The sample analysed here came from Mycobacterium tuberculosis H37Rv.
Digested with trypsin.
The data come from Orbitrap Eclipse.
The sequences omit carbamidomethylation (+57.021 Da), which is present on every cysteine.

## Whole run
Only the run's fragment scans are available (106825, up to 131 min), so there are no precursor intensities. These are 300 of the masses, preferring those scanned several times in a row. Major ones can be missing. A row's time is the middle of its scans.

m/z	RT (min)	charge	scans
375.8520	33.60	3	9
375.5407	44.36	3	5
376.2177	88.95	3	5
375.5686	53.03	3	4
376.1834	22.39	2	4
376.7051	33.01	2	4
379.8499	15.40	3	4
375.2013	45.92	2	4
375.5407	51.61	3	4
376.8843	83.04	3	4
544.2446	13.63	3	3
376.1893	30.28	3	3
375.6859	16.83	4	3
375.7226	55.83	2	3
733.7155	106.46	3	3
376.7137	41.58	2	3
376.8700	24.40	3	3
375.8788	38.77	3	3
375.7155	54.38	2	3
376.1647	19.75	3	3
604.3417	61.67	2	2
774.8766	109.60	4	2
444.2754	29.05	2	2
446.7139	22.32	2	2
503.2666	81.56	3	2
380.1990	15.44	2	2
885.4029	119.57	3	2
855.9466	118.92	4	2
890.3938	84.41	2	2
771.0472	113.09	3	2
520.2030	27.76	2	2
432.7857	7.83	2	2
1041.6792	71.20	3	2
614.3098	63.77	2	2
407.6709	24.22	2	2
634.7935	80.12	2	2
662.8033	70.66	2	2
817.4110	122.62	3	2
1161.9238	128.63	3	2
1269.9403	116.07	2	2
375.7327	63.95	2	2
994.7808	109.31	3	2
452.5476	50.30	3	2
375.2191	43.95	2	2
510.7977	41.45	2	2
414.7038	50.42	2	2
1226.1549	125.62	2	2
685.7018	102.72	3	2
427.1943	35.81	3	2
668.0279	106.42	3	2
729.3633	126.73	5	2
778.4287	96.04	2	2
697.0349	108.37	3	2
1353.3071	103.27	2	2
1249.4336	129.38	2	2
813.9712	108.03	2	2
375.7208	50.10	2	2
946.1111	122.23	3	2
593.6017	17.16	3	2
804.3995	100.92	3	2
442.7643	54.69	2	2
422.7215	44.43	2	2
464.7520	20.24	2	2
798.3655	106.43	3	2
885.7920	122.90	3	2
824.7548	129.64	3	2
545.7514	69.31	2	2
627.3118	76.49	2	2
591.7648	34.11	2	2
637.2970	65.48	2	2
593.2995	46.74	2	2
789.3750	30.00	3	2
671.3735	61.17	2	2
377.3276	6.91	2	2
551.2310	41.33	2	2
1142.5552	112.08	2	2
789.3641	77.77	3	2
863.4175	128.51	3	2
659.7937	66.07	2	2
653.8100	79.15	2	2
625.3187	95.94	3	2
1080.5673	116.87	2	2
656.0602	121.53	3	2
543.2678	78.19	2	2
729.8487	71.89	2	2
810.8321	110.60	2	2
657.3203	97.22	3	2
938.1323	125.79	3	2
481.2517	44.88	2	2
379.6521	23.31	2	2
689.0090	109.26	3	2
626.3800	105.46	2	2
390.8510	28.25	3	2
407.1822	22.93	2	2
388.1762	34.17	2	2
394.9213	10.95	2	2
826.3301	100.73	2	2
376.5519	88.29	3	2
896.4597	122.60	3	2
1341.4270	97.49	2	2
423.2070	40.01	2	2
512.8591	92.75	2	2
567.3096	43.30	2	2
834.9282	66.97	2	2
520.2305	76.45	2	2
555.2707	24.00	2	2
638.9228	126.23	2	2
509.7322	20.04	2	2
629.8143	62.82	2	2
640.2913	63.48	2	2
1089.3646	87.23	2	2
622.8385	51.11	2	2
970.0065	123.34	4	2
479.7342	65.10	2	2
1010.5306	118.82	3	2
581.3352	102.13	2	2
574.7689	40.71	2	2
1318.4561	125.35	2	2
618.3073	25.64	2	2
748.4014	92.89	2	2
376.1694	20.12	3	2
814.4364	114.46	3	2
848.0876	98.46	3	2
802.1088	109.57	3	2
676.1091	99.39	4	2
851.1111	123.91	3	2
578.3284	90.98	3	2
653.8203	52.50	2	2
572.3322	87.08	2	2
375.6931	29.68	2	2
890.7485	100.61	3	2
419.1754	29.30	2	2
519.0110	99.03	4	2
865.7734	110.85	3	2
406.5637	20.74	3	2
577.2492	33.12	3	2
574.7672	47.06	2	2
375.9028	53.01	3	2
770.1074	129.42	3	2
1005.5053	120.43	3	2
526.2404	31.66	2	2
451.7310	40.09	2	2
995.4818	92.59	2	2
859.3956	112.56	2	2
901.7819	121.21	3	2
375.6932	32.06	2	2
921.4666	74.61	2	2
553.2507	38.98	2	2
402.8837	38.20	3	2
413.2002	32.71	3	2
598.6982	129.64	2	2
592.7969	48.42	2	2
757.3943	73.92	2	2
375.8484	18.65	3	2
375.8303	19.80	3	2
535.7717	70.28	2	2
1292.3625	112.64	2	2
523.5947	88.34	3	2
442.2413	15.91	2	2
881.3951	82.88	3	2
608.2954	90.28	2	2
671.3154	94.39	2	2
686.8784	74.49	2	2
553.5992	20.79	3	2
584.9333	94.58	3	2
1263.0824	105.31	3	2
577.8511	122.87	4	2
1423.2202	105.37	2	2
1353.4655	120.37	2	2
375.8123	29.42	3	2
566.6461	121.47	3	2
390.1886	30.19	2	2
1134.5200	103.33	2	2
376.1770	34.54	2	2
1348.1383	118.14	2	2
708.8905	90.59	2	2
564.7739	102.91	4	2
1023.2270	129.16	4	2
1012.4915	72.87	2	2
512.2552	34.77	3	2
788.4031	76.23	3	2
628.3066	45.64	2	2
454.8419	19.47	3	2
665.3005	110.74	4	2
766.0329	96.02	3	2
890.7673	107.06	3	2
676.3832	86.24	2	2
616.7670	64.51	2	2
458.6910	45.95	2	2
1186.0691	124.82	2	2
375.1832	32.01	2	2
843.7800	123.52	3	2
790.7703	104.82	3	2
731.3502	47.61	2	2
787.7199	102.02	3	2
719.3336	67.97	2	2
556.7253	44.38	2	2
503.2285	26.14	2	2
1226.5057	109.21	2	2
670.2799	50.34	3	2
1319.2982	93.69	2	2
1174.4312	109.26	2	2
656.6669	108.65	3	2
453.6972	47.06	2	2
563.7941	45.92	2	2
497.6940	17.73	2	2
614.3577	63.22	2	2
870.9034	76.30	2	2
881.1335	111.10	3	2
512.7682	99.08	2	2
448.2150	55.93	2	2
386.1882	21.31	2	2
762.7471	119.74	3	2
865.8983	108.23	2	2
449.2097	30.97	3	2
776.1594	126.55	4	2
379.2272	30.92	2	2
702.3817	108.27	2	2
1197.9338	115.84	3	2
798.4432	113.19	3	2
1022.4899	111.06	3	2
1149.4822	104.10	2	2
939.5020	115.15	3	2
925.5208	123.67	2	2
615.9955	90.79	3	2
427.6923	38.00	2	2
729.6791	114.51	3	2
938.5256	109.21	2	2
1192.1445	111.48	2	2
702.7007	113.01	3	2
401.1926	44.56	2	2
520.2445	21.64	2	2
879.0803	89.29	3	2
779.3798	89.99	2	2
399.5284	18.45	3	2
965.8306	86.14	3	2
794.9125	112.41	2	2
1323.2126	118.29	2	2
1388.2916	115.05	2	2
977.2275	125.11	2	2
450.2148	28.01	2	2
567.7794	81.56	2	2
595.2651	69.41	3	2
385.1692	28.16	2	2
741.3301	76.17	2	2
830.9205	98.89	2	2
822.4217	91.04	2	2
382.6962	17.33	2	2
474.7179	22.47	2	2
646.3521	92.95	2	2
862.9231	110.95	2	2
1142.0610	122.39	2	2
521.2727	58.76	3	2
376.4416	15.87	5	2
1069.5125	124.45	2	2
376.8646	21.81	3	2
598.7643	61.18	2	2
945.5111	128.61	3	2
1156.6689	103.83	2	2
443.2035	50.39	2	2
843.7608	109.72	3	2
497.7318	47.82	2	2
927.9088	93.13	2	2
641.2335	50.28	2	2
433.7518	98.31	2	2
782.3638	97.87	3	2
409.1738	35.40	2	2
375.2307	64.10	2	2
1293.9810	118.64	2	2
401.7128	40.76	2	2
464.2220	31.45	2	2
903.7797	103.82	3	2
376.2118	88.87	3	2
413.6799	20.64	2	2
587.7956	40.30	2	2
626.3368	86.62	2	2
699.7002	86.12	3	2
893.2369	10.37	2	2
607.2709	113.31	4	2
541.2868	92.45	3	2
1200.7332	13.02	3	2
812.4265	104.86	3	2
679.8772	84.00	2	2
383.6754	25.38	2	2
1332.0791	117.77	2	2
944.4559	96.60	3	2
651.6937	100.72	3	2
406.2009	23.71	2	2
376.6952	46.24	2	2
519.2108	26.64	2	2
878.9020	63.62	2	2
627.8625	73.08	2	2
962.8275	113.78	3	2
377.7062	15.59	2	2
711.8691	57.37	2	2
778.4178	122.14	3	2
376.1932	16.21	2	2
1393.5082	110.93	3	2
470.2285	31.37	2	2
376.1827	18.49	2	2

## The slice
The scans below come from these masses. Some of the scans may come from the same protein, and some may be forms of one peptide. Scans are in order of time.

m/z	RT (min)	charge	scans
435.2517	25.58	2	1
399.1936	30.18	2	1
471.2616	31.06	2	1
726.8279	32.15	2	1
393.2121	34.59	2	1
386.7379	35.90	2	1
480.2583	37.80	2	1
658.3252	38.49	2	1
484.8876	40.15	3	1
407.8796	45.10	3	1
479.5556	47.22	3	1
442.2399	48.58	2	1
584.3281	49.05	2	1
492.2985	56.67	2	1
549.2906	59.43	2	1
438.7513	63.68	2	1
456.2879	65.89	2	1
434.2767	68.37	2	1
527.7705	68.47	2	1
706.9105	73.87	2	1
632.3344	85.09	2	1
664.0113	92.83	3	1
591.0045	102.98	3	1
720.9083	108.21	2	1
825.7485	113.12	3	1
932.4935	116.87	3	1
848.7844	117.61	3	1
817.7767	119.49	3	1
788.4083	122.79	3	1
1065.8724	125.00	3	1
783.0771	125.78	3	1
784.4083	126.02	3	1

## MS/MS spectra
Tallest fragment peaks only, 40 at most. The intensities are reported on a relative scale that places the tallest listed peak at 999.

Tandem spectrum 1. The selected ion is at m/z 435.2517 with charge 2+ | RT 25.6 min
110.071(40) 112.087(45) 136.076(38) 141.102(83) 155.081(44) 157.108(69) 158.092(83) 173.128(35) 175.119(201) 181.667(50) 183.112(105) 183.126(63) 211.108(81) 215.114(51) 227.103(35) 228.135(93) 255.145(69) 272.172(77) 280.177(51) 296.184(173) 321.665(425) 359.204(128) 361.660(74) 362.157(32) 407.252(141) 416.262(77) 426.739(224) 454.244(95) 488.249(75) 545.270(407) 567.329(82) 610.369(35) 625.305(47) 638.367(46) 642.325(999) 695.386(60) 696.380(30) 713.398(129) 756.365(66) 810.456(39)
Best candidate: RAPELAGR
Chance of being right: 0.99
Explained peaks: precursor-NH3 2+ = 426.739; y1 = 175.119; y7 = 713.398; b4 = 454.244; y1-NH3 = 158.092; b5 = 567.329; y4 = 416.262; y1-H2O = 157.108; b7 = 695.386; y2-NH3 = 215.114; b6 = 638.367; imm R-NH3 = 112.087; a6 = 610.369
Likely interfering peptide: INPGESPR/2 at m/z 435.23, with b2 = 228.135; y2 = 272.172; y3 = 359.204; y4 = 488.249; y5 = 545.270; y6 = 642.325; y7 = 756.365

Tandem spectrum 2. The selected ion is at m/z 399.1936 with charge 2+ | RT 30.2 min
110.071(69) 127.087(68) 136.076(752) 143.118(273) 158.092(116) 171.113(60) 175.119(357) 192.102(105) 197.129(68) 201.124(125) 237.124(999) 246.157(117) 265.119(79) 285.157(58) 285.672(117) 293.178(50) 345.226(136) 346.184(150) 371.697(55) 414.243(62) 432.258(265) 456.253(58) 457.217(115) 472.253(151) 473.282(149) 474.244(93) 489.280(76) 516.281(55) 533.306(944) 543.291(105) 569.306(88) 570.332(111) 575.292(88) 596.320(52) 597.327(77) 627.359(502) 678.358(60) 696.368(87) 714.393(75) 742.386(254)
Best candidate: none found

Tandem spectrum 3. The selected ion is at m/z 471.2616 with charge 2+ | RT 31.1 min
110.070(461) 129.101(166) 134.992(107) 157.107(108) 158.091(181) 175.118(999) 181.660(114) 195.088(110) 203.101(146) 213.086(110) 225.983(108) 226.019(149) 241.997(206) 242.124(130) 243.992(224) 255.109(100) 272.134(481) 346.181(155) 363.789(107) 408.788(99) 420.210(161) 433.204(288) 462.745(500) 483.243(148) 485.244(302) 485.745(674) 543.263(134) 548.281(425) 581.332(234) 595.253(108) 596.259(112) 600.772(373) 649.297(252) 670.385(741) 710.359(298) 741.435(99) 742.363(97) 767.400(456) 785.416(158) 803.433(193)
Best candidate: RDPLVADR
Chance of being right: 0.99
Explained peaks: y1 = 175.118; y6 = 670.385; precursor-NH3 2+ = 462.745; b2 = 272.134; b7 = 767.400; b5 = 581.332; y1-NH3 = 158.091; y7 = 785.416; y1-H2O = 157.107; b2-NH3 = 255.109

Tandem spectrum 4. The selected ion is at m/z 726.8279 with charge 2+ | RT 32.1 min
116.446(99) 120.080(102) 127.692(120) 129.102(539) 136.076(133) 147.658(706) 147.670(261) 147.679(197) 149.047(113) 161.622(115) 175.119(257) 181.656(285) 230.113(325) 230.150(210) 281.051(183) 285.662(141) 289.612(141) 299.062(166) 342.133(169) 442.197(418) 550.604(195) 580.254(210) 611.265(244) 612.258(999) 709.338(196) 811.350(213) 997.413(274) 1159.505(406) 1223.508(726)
Best candidate: TKPEDAAESMAM[Oxidation]R
Chance of being right: 0.45
Not ruled out: TKPEDAAESM[Oxidation]AMR (confidence 0.45)
The fragments leave the site open.
Explained peaks (first sequence): y11 2+ = 612.258; y11 = 1223.508; y11-CH4SO = 1159.505; y9 = 997.413; y1 = 175.119; y5 = 611.265; y7 = 811.350; b2 = 230.150; y11-CH4SO 2+ = 580.254; PED internal = 342.133

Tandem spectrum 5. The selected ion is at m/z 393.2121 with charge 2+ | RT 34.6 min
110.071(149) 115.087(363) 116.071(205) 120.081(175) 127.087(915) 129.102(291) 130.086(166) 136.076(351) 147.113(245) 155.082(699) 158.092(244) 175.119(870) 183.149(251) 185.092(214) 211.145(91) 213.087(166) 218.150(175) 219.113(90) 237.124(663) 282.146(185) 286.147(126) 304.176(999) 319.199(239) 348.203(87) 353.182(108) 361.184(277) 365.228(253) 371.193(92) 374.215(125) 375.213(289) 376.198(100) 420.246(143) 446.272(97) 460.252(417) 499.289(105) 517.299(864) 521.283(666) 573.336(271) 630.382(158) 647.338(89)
Best candidate: DPLVADR
Chance of being right: 0.95
Explained peaks: y1 = 175.119; y4 = 460.252; y3 = 361.184; y5 = 573.336; y1-NH3 = 158.092; a2 = 185.092; b2 = 213.087
Likely interfering peptide: GPLPTTAK/2 at m/z 392.73, with y1 = 147.113; b2 = 155.082; y2 = 218.150; y3 = 319.199; y4 = 420.246; y5 = 517.299; y6 = 630.382

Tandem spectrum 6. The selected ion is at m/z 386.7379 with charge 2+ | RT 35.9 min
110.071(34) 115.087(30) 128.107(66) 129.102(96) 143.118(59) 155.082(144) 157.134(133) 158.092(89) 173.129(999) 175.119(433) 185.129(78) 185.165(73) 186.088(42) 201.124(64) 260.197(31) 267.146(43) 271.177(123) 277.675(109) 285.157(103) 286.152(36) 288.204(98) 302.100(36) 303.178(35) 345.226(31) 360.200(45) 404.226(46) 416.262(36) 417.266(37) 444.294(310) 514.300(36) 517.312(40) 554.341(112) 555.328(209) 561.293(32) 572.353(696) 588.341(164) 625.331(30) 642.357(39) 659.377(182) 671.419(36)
Best candidate: IAALTQR
Chance of being right: 0.95
Explained peaks: y1 = 175.119; y5 = 588.341; a2 = 157.134; y1-NH3 = 158.092; b2 = 185.129; y3 = 404.226; y4 = 517.312; y6-NH3 = 642.357; y2-NH3 = 286.152; y2 = 303.178

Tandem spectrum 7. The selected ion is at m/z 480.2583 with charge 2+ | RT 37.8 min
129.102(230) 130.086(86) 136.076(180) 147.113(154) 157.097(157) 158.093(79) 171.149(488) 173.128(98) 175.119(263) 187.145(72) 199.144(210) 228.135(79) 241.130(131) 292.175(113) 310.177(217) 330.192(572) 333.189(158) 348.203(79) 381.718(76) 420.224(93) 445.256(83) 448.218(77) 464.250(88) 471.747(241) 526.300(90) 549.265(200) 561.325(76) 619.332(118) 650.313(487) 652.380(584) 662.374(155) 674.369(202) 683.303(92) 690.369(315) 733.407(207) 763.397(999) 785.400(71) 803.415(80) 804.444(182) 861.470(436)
Best candidate: REPTLMGR
Chance of being right: 0.90
Explained peaks: y1 = 175.119; precursor-NH3 2+ = 471.747; y6 = 674.369; y7 = 803.415; y1-NH3 = 158.093; b7 = 785.400

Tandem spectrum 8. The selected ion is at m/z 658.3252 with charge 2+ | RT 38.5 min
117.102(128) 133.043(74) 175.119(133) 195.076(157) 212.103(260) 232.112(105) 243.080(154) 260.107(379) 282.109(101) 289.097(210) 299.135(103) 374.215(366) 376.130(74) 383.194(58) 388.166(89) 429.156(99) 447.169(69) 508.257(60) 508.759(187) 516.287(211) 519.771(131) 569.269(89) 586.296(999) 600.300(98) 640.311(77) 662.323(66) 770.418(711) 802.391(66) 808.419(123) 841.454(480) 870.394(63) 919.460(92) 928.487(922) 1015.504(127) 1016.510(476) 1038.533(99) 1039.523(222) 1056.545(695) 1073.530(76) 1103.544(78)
Best candidate: VCQSALAPDAQR
Chance of being right: 0.99
Explained peaks: y5 = 586.296; y9 = 928.487; y7 = 770.418; y10 = 1056.545; y8 = 841.454; b2 = 260.107; y3 = 374.215; y10-NH3 = 1039.523; CQ internal = 289.097; y1 = 175.119; y10-H2O 2+ = 519.771; a2 = 232.112; y10-H2O = 1038.533; b3 = 388.166; y5-NH3 = 569.269; y6-NH3 = 640.311; CQS internal = 376.130; imm C(cam) = 133.043; CQSA internal = 447.169

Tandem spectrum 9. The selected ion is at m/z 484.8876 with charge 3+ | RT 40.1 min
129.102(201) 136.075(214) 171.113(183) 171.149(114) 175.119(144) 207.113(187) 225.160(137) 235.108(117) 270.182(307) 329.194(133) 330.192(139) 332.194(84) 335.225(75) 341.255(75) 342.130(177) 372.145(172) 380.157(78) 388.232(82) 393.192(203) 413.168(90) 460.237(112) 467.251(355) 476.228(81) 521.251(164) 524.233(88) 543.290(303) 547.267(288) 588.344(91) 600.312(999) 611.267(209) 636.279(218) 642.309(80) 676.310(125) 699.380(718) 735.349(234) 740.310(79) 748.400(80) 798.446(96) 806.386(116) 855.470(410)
Best candidate: TKPEDAAESMAM[Oxidation]R
Chance of being right: 0.85
Not ruled out: another sequence or form (confidence 0.15)
Explained peaks: y5-CH4SO = 547.267; y5 = 611.267; y3 = 393.192; y1 = 175.119; y3-CH4SO = 329.194; y12 2+ = 676.310; y4-CH4SO = 460.237; y4 = 524.233; b6 = 642.309; y6 = 740.310
Likely interfering peptide: IGVVGPNGAGK/2 at m/z 484.78, with b2 = 171.113; b3 = 270.182; y4 = 332.194; y6 = 543.290; y7 = 600.312; y8 = 699.380; y9 = 798.446; y10 = 855.470

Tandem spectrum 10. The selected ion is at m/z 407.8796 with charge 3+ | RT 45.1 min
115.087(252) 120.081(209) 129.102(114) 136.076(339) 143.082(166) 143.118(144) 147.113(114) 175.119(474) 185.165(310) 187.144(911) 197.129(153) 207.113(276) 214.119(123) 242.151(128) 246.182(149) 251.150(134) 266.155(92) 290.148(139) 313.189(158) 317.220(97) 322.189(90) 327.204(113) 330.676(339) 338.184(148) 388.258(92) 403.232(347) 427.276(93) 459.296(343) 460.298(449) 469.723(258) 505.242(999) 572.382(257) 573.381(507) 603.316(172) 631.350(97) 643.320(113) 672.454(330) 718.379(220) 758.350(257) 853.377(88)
Best candidate: LHAEVDGPIDR
Chance of being right: 0.90
Explained peaks: y1 = 175.119; y3 = 403.232; y2 = 290.148; b2 = 251.150; b3 = 322.189
Likely interfering peptide: AAVIAAAVK/2 at m/z 407.26, with b2 = 143.082; y1 = 147.113; b3 = 242.151; y2 = 246.182; y3 = 317.220; y4 = 388.258; y5 = 459.296; y6 = 572.382

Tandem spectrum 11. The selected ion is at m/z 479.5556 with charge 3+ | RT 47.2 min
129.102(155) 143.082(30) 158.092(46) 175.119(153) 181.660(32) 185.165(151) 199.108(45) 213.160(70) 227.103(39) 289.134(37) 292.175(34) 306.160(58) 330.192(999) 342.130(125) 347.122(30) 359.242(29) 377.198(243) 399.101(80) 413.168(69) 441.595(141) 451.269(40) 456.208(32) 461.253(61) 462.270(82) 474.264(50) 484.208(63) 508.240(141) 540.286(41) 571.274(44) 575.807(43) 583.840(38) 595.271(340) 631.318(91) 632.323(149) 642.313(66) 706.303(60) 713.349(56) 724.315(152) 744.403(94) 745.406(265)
Against scan 9, the neutral mass is about 16.00 Da lighter. The peaks in common include scan 9's b6 and y1. Moved by the same mass: that scan's y3 to 377.198, y4 to 508.240, y5 to 595.271, y6 to 724.315.
Best candidate: TKPEDAAESMAMR
Chance of being right: 0.98
Explained peaks: y5 = 595.271; y3 = 377.198; y1 = 175.119; y6 = 724.315; y4 = 508.240; PED internal = 342.130; PEDA internal = 413.168; b6 = 642.313; PEDAA internal = 484.208; y6-H2O = 706.303; y2 = 306.160; b7 = 713.349; y1-NH3 = 158.092; b5 = 571.274; y2-NH3 = 289.134; b9-H2O 2+ = 456.208

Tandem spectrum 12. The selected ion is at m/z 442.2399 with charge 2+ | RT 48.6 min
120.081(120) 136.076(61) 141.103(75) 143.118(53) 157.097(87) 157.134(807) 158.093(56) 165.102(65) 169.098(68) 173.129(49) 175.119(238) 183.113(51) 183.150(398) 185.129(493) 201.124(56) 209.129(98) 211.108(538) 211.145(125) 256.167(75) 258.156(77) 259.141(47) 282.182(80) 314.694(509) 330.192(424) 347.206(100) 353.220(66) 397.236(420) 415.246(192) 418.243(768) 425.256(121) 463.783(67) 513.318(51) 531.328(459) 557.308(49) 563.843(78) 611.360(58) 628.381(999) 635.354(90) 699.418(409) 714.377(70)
Best candidate: unidentified

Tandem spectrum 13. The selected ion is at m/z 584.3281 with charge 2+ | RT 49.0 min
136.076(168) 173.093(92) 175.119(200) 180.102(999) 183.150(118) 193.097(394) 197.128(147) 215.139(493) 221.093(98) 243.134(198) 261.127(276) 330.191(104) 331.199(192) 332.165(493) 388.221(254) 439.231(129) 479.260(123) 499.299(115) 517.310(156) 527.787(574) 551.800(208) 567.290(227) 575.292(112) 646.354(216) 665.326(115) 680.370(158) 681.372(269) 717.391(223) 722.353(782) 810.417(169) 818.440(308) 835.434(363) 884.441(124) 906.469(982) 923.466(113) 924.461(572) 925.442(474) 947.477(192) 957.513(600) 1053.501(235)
Best candidate: LPPSGASNGLVR
Chance of being right: 0.65
Not ruled out: another sequence or form (confidence 0.35)
Explained peaks: y10 = 957.513; y11 2+ = 527.787; y1 = 175.119; y10 2+ = 479.260; a2 = 183.150
Likely interfering peptide: IM[Oxidation]AIGGGYGPSK/2 at m/z 583.80, with b2 = 261.127; y3 = 331.199; b3 = 332.165; y4 = 388.221; y7 = 665.326; y9 = 835.434; y10 = 906.469; y11 = 1053.501

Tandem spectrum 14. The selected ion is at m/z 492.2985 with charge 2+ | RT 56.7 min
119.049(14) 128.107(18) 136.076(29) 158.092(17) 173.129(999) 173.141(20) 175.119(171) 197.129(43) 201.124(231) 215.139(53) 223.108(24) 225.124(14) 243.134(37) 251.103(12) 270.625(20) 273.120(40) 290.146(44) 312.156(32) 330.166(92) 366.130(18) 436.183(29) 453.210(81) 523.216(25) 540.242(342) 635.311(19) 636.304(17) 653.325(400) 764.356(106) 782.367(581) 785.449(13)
Best candidate: VVEIAPTVR
Chance of being right: 0.90
Explained peaks: y1 = 175.119; y1-NH3 = 158.092; y7 = 785.449
Likely interfering peptide: SLELSYDR/2 at m/z 491.75, with b2 = 201.124; y2 = 290.146; b3 = 330.166; y3 = 453.210; y4 = 540.242; y5 = 653.325; y6 = 782.367

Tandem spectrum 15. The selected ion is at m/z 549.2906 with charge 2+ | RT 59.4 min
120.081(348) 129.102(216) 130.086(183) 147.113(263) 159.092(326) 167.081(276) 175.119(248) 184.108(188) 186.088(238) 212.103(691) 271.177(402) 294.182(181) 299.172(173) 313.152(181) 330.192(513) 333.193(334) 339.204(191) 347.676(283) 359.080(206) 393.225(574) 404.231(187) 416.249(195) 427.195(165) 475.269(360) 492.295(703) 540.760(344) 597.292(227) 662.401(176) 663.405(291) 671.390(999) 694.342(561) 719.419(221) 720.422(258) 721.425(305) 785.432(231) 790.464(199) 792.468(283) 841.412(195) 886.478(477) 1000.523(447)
Best candidate: PNTNPVAAWK
Chance of being right: 0.99
Explained peaks: y6 = 671.390; b2 = 212.103; y7 2+ = 393.225; y8 = 886.478; y9 = 1000.523; y4 = 475.269; y2 = 333.193; imm W = 159.092; y1 = 147.113; y7 = 785.432; y1-H2O = 129.102; PVAA internal = 339.204; a2 = 184.108; y3 = 404.231; y1-NH3 = 130.086; b3 = 313.152; b4 = 427.195

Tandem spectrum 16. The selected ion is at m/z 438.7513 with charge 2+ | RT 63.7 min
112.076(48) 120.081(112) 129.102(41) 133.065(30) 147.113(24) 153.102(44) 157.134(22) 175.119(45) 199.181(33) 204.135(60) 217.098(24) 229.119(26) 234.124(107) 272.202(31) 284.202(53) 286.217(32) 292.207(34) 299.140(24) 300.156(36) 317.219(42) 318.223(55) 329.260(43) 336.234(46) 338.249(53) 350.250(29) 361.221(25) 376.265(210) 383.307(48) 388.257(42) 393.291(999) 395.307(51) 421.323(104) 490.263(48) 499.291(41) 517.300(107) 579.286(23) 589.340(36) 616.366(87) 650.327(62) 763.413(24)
Best candidate: LLAGFEAR
Chance of being right: 0.80
Not ruled out: another sequence or form (confidence 0.20)
Explained peaks: imm F = 120.081; y6 = 650.327; y1 = 175.119; a2 = 199.181; y7 = 763.413; y5 = 579.286
Likely interfering peptide: NFVEALGK/2 at m/z 439.24, with y1 = 147.113; y2 = 204.135; y3 = 317.219; y4 = 388.257; y5 = 517.300; y6 = 616.366

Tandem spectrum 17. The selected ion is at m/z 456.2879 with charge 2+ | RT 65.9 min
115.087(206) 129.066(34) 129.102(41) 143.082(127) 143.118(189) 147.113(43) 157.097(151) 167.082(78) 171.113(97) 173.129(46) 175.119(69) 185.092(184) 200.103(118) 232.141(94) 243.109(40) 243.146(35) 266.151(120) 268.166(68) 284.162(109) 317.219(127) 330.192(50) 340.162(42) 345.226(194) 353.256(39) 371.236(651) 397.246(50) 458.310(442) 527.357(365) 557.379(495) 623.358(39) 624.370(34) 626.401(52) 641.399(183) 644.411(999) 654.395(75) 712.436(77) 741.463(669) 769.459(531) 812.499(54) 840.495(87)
Best candidate: VAPSVLLGR
Chance of being right: 0.99
Explained peaks: y6 = 644.411; y7 = 741.463; y7 2+ = 371.236; y5 = 557.379; y4 = 458.310; y3 = 345.226; a2 = 143.118; PS internal = 185.092; PS-CO internal = 157.097; PSV-H2O internal = 266.151; PSV internal = 284.162; b2 = 171.113; y2 = 232.141; PS-H2O internal = 167.082; y1 = 175.119; b3 = 268.166; y8 = 812.499; y6-H2O = 626.401; PSVL internal = 397.246

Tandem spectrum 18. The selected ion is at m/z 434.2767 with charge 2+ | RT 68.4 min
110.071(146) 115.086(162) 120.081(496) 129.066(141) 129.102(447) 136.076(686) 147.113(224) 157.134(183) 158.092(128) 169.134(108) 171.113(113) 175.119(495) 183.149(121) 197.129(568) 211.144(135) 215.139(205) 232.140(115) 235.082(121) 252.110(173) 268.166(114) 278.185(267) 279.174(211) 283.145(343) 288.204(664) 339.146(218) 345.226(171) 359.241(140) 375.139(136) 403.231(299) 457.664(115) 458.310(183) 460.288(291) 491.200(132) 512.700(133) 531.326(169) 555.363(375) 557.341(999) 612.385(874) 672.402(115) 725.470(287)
Best candidate: AALGPLIGR
Chance of being right: 0.99
Explained peaks: y6 = 612.385; y1 = 175.119; y5 = 555.363; y7 = 725.470; y5 2+ = 278.185; y4 = 458.310; y3 = 345.226; a2 = 115.086; y1-NH3 = 158.092; y2 = 232.140; LGP internal = 268.166

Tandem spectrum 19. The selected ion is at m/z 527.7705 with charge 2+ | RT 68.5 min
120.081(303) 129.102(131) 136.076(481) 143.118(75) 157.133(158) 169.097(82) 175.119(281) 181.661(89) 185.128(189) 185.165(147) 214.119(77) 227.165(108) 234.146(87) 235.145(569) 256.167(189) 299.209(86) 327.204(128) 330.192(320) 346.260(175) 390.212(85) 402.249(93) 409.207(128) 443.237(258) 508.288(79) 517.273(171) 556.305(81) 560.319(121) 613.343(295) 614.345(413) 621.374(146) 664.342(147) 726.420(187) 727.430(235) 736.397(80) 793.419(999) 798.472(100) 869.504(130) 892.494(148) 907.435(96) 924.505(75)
Best candidate: QAADLAYFR
Chance of being right: 0.60
Not ruled out: another sequence or form (confidence 0.40)
Explained peaks: imm Y = 136.076; imm F = 120.081; y1 = 175.119
Likely interfering peptide: LAAAIGLPGNR/2 at m/z 526.81, with b2 = 185.128; b3 = 256.167; b4 = 327.204; y4 = 443.237; y6 = 613.343

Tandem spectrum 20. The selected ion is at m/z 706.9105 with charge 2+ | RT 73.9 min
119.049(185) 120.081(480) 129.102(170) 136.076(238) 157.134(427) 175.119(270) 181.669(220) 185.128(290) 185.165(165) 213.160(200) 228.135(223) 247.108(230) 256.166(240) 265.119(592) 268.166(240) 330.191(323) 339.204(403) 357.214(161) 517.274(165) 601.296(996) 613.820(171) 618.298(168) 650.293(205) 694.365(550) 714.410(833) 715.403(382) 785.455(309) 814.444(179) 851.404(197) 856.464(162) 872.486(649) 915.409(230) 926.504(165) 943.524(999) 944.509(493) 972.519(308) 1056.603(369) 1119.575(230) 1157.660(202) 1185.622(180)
Best candidate: ALATLASAPINATAK
Chance of being right: 0.99
Explained peaks: y10 = 943.524; y7 = 714.410; y9 = 872.486; a2 = 157.134; b4-H2O = 339.204; y11 = 1056.603; y8 = 785.455; b2 = 185.128; b3 = 256.166; y12 = 1157.660; y1-H2O = 129.102; y10-NH3 = 926.504; b4 = 357.214

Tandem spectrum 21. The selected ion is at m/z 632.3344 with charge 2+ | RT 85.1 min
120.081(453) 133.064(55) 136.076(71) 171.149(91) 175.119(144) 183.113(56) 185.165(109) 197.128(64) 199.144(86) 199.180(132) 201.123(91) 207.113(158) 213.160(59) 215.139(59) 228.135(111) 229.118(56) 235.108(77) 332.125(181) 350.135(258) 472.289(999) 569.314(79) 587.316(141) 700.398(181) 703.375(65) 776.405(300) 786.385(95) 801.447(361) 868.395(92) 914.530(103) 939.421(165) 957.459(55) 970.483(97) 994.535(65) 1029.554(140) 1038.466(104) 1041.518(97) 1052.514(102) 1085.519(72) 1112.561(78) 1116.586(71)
Best candidate: FSDLTLDPVTR
Chance of being right: 0.99
Explained peaks: y4 = 472.289; imm F = 120.081; y7 = 801.447; b3 = 350.135; y6 = 700.398; b3-H2O = 332.125; a2 = 207.113; y1 = 175.119; y5 = 587.316; y9 = 1029.554; y8 = 914.530; b9-H2O = 970.483; VT internal = 201.123; b2 = 235.108; y10 = 1116.586; PV internal = 197.128; LT internal = 215.139; DL internal = 229.118; VT-H2O internal = 183.113

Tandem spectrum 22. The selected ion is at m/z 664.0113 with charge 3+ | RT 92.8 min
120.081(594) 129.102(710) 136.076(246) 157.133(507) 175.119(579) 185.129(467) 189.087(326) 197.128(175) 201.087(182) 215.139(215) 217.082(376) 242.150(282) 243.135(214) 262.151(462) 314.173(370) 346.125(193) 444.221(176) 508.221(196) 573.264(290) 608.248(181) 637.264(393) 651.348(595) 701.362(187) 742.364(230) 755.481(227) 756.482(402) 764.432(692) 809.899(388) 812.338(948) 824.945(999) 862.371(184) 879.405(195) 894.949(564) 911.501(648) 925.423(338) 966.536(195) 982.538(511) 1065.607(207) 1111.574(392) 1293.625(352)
Best candidate: AGLAAGQKPTAVIFGCADSR
Chance of being right: 0.90
Explained peaks: y7 = 812.338; imm F = 120.081; y1 = 175.119; y2 = 262.151; y12 = 1293.625; y8 = 925.423; b3 = 242.150; b12 = 1065.607; b11 = 966.536; y5 = 608.248

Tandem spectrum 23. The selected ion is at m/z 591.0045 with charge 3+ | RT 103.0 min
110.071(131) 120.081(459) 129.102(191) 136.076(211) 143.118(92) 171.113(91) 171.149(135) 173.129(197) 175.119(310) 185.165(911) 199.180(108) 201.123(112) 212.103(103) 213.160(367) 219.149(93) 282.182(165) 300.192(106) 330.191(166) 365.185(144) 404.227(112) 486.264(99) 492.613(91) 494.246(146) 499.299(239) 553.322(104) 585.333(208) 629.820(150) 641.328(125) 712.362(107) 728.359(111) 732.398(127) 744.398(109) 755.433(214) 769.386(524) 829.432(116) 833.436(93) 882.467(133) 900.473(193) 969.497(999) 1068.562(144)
Best candidate: VVIIDDVLATGGTIGATR
Chance of being right: 0.60
Not ruled out: another sequence or form (confidence 0.40)
Explained peaks: y1 = 175.119; y5-H2O = 499.299; precursor-NH3 3+ = 585.333; a2 = 171.149; y8 = 732.398; y4 = 404.227; y9 = 833.436

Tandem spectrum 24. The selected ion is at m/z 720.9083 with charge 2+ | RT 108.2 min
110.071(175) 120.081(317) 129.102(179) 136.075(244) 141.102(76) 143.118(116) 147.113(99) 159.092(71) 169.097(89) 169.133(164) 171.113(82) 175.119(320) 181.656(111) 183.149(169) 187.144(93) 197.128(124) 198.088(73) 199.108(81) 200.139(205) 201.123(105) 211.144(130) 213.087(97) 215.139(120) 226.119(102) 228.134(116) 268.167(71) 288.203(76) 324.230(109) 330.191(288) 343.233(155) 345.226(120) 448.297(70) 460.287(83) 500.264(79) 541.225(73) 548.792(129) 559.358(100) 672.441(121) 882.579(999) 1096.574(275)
Best candidate: GTGDDLPILVLTAR
Chance of being right: 0.90
Explained peaks: y8 = 882.579; y1 = 175.119; y6 = 672.441; LPI internal = 324.230; y5 = 559.358; y4 = 460.287; b3-H2O = 198.088; b6-H2O = 541.225

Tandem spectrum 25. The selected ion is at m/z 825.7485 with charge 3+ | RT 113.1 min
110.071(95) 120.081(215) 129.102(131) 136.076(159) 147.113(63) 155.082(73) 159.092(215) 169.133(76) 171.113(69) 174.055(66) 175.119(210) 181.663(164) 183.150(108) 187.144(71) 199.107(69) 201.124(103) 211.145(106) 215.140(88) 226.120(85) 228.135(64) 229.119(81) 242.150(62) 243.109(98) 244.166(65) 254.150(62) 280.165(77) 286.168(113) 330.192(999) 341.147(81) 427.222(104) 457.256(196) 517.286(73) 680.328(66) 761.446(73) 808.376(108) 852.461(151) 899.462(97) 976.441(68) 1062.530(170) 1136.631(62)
Best candidate: GGGAIVNQSSTAAWLYSNFYGLAK
Chance of being right: 0.35
Not ruled out: another sequence or form (confidence 0.65)
Explained peaks: imm F = 120.081; imm W = 159.092; y9 = 1062.530; imm Y = 136.076; y1-H2O = 129.102; y2-NH3 = 201.124; b4 = 243.109; y8 = 899.462; b8-NH3 = 680.328; y1 = 147.113; GAI internal = 242.150

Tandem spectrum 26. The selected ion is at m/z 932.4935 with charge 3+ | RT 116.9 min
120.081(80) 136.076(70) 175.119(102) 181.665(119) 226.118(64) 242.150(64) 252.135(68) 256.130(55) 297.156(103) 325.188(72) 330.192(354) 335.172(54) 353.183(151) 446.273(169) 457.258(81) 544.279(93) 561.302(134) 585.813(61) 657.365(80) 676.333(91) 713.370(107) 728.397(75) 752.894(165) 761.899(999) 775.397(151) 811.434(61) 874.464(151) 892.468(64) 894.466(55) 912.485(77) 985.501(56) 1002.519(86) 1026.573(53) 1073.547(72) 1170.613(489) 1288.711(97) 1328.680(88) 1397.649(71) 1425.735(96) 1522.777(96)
Best candidate: GPEFLIATTIMVPPGTPAQVVDDTVAR
Chance of being right: 0.99
Explained peaks: y15 2+ = 761.899; y11 = 1170.613; y4 = 446.273; y15-H2O 2+ = 752.894; y7 = 775.397; PPGT internal = 353.183; y8 = 874.464; y5 = 561.302; y14 2+ = 713.370; PAQ internal = 297.156; y1 = 175.119; y15 = 1522.777; y14 = 1425.735; b5 = 544.279; y6 = 676.333; y13 = 1328.680; y9 = 1002.519; b6 = 657.365; imm F = 120.081; b9-H2O = 912.485; b7 = 728.397; y10 = 1073.547; PPG internal = 252.135; y11 2+ = 585.813; y16 2+ = 811.434; y9-NH3 = 985.501; a3 = 256.130

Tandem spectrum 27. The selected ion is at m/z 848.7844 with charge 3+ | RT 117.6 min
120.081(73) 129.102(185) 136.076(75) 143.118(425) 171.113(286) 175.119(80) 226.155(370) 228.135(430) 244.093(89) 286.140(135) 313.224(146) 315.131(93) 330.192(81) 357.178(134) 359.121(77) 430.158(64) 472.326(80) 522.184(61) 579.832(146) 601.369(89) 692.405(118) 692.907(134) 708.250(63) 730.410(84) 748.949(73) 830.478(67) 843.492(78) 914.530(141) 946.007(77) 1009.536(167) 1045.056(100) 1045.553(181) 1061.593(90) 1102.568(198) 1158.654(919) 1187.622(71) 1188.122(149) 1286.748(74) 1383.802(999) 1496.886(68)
Best candidate: VAGLDAGADDYLPKPFALEELLAR
Chance of being right: 0.99
Explained peaks: y12 = 1383.802; y10 = 1158.654; b3 = 228.135; a2 = 143.118; PK internal = 226.155; b2 = 171.113; y20 2+ = 1102.568; y19 2+ 13C = 1045.553; y18 2+ = 1009.536; y22 2+ 13C = 1188.122; y10 2+ = 579.832; y8 = 914.530; GLD internal = 286.140; AGLD internal = 357.178; y12 2+ 13C = 692.907; y12 2+ = 692.405; y19 2+ = 1045.056; DAGA internal = 315.131; y9 = 1061.593; DAG internal = 244.093; y5 = 601.369; y6 = 730.410; y4 = 472.326; y1 = 175.119; y7 = 843.492; GADD internal = 359.121; imm Y = 136.076; y11 = 1286.748; y13 2+ = 748.949; imm F = 120.081; y22 2+ = 1187.622; y13 = 1496.886; y14 2+ = 830.478

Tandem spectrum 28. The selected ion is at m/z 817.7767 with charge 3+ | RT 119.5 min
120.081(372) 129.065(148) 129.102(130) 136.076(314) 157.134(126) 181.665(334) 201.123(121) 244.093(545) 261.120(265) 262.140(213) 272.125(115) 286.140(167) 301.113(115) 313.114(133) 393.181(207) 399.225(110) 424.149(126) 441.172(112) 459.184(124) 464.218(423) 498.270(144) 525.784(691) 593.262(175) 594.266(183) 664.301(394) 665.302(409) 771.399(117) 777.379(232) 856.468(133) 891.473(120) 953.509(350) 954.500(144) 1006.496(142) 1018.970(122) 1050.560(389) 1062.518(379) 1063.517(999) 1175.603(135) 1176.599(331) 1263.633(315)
Best candidate: IATTIADAILDGVFPPGSTLPPER
Chance of being right: 0.60
Not ruled out: another sequence or form (confidence 0.40)
Explained peaks: y10 2+ = 525.784; y10 = 1050.560; imm F = 120.081; y9 = 953.509; LDG internal = 286.140; y4 = 498.270; a2 = 157.134; DGV internal = 272.125; ILDG internal = 399.225

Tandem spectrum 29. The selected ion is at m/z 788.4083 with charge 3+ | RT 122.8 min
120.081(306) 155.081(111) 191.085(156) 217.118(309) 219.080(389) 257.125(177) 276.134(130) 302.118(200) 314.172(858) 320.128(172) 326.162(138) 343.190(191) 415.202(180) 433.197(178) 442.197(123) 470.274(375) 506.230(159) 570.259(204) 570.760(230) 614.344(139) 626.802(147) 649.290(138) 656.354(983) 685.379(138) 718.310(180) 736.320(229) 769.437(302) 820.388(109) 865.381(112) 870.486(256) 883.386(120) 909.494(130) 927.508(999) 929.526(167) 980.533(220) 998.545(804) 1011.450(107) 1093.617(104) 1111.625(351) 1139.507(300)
Best candidate: M[Oxidation]ATITDSFQQLLAGTLWRPPT
Chance of being right: 0.99
Explained peaks: y8 = 927.508; y5 = 656.354; y3 = 314.172; y9 = 998.545; b2 = 219.080; y4 = 470.274; y10 = 1111.625; y2 = 217.118; imm F = 120.081; y6 = 769.437; b10 = 1139.507; y7 = 870.486; b7 = 736.320; y9-H2O = 980.533; b3-H2O = 302.118; WR internal = 343.190; b4-H2O = 415.202; b7-H2O = 718.310; QQ internal = 257.125; b3 = 320.128; a2 = 191.085; b6 = 649.290; FQ internal = 276.134; y8-H2O = 909.494; b8 = 883.386; b8-H2O = 865.381; b2-CH4SO = 155.081; b9 = 1011.450; y10-H2O = 1093.617

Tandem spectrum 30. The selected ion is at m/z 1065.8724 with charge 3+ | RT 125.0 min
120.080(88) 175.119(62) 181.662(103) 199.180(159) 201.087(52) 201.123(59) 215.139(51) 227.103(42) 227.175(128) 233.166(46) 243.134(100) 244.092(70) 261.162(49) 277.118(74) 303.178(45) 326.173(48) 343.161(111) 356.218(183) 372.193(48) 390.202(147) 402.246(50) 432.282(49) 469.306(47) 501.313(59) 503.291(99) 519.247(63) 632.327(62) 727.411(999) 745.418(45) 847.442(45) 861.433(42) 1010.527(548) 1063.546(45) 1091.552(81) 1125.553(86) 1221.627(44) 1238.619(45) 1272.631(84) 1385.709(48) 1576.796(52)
Best candidate: NEVLGGQYLDIVAEASAAESIESAMNVATLK via the M+2 peak
Chance of being right: 0.60
Not ruled out: another sequence or form (confidence 0.40)
Explained peaks: b3 = 343.161; b2 = 244.092; y4 = 432.282; y10 = 1063.546

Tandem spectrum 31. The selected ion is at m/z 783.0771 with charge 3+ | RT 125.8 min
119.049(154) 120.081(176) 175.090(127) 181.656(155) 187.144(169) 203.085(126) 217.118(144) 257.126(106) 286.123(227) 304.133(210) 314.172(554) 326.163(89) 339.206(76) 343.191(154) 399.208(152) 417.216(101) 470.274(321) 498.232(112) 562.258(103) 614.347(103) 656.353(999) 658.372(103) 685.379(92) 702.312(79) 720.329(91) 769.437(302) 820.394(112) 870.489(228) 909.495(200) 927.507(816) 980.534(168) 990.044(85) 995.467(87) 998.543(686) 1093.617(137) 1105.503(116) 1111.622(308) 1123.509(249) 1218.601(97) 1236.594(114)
Relative to scan 29, this peptide measures about 15.99 Da lighter. The peaks in common include scan 29's y3, y4, y5, y6, y7, y8, y9 and y10. Moved by the same mass: that scan's b2 to 203.085, b3 to 304.133, b7 to 720.329, b10 to 1123.509.
Best candidate: MATITDSFQQLLAGTLWRPPT
Chance of being right: 0.99
Explained peaks: y5 = 656.353; y8 = 927.507; y9 = 998.543; y3 = 314.172; y4 = 470.274; y10 = 1111.622; y6 = 769.437; b10 = 1123.509; y7 = 870.489; b3-H2O = 286.123; b3 = 304.133; y8-H2O = 909.495; imm F = 120.081; y9-H2O = 980.534; WR internal = 343.191; b4-H2O = 399.208; y2 = 217.118; y10-H2O = 1093.617; a2 = 175.090; b2 = 203.085; b10-H2O = 1105.503; b11 = 1236.594; QQ internal = 257.126; b4 = 417.216; b7 = 720.329; b7-H2O = 702.312

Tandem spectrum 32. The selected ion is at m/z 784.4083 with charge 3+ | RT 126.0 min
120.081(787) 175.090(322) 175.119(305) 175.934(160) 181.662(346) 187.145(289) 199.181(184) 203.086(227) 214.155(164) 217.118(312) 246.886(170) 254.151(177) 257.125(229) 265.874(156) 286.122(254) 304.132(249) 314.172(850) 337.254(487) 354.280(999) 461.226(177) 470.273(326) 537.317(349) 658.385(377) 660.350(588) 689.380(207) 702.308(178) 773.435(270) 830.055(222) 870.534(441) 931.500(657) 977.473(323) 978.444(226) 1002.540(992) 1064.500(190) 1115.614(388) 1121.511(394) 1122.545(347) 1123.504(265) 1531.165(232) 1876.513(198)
Relative to scan 31, this peptide measures about 3.99 Da heavier. The peaks in common include scan 31's b2, b3, b10, y2, y3 and y4. Moved by the same mass: that scan's y5 to 660.350, y6 to 773.435, y8 to 931.500, y9 to 1002.540, y10 to 1115.614.
Best candidate: MATITDSFQQLLAGTLW[Trp->Kynurenin]RPPT
Chance of being right: 0.90
Explained peaks: y9 = 1002.540; y3 = 314.172; imm F = 120.081; y8 = 931.500; y5 = 660.350; y10 = 1115.614; y4 = 470.273; a2 = 175.090; y2 = 217.118; y6 = 773.435; b10 = 1123.504; b3-H2O = 286.122; b3 = 304.132; QQ internal = 257.125; b2 = 203.086; b7-H2O = 702.308

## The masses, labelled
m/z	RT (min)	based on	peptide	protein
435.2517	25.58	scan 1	RAPELAGR	Possible muconolactone isomerase (O07243)
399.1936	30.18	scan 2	no label	-
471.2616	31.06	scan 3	RDPLVADR	atsF
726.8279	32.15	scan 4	TKPEDAAESMAM[Oxidation]R (site uncertain)	mprA
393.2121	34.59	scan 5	DPLVADR	atsF
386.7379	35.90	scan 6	IAALTQR	idsA2
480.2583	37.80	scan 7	REPTLMGR	Probable transcriptional regulatory protein (Possibly TetR-family) (P96821)
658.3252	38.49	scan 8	VCQSALAPDAQR	idsA2
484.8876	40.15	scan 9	TKPEDAAESMAM[Oxidation]R	mprA
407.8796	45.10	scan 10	LHAEVDGPIDR	atsF
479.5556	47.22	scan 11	TKPEDAAESMAMR	mprA
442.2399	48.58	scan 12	no label	-
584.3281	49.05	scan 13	LPPSGASNGLVR (uncertain)	atsF, if the peptide is right
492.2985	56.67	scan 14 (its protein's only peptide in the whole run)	VVEIAPTVR	glpD1 (rests on one peptide)
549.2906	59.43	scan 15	PNTNPVAAWK	mtcA2
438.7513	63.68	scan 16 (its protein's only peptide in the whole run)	LLAGFEAR (uncertain)	Probable conserved transmembrane protein (O06394), if the peptide is right (rests on one peptide)
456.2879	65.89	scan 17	VAPSVLLGR	mtcA2
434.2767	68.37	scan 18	AALGPLIGR	Rv0494
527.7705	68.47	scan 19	QAADLAYFR (uncertain)	Rv0494, if the peptide is right
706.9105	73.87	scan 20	ALATLASAPINATAK	idsA2
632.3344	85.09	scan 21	FSDLTLDPVTR	mprA
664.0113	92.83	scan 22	AGLAAGQKPTAVIFGCADSR	mtcA2
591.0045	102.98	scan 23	VVIIDDVLATGGTIGATR (uncertain)	apt, if the peptide is right
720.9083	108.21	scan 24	GTGDDLPILVLTAR	mprA
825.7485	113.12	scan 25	GGGAIVNQSSTAAWLYSNFYGLAK (only a guess)	-
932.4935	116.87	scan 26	GPEFLIATTIMVPPGTPAQVVDDTVAR	Possible muconolactone isomerase (O07243)
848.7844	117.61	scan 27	VAGLDAGADDYLPKPFALEELLAR	mprA
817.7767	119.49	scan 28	IATTIADAILDGVFPPGSTLPPER (uncertain)	Rv0494, if the peptide is right
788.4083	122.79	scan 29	M[Oxidation]ATITDSFQQLLAGTLWRPPT	Probable transcriptional regulatory protein (Possibly TetR-family) (P96821)
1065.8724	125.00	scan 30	NEVLGGQYLDIVAEASAAESIESAMNVATLK via the M+2 peak (uncertain)	idsA2, if the peptide is right
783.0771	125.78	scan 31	MATITDSFQQLLAGTLWRPPT	Probable transcriptional regulatory protein (Possibly TetR-family) (P96821)
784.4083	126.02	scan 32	MATITDSFQQLLAGTLW[Trp->Kynurenin]RPPT	Probable transcriptional regulatory protein (Possibly TetR-family) (P96821)

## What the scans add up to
- Scans 1 and 26: 2 peptides of Possible muconolactone isomerase (Rv0316, O07243). These scans cover residues 106-132 and 136-143 of its 204 residues.
- Scans 3, 5 and 10: 3 peptides of Possible hydrolase (atsF, Q6MX15). These scans cover residues 182-189 and 298-308 of its 603 residues. Scan 13 may belong here too.
- Scans 4, 9, 11, 21, 24 and 27: 4 peptides of Response regulator MprA (mprA, P9WGM9). These scans cover residues 70-83, 90-113 and 121-144 of its 230 residues.
- Scans 6, 8 and 20: 3 peptides of (2E,6E)-farnesyl diphosphate synthase (idsA2, O53507). These scans cover residues 142-153 and 316-337 of its 352 residues. Scan 30 may belong here too.
- Scans 7, 29, 31 and 32: 2 peptides of Probable transcriptional regulatory protein (Possibly TetR-family) (Rv0144, P96821). These scans cover residues 157-164 and 260-280 of its 280 residues.
- Scans 15, 17 and 22: 3 peptides of Carbonic anhydrase 2 (mtcA2, P9WPJ9). These scans cover residues 2-11, 36-55 and 134-142 of its 207 residues.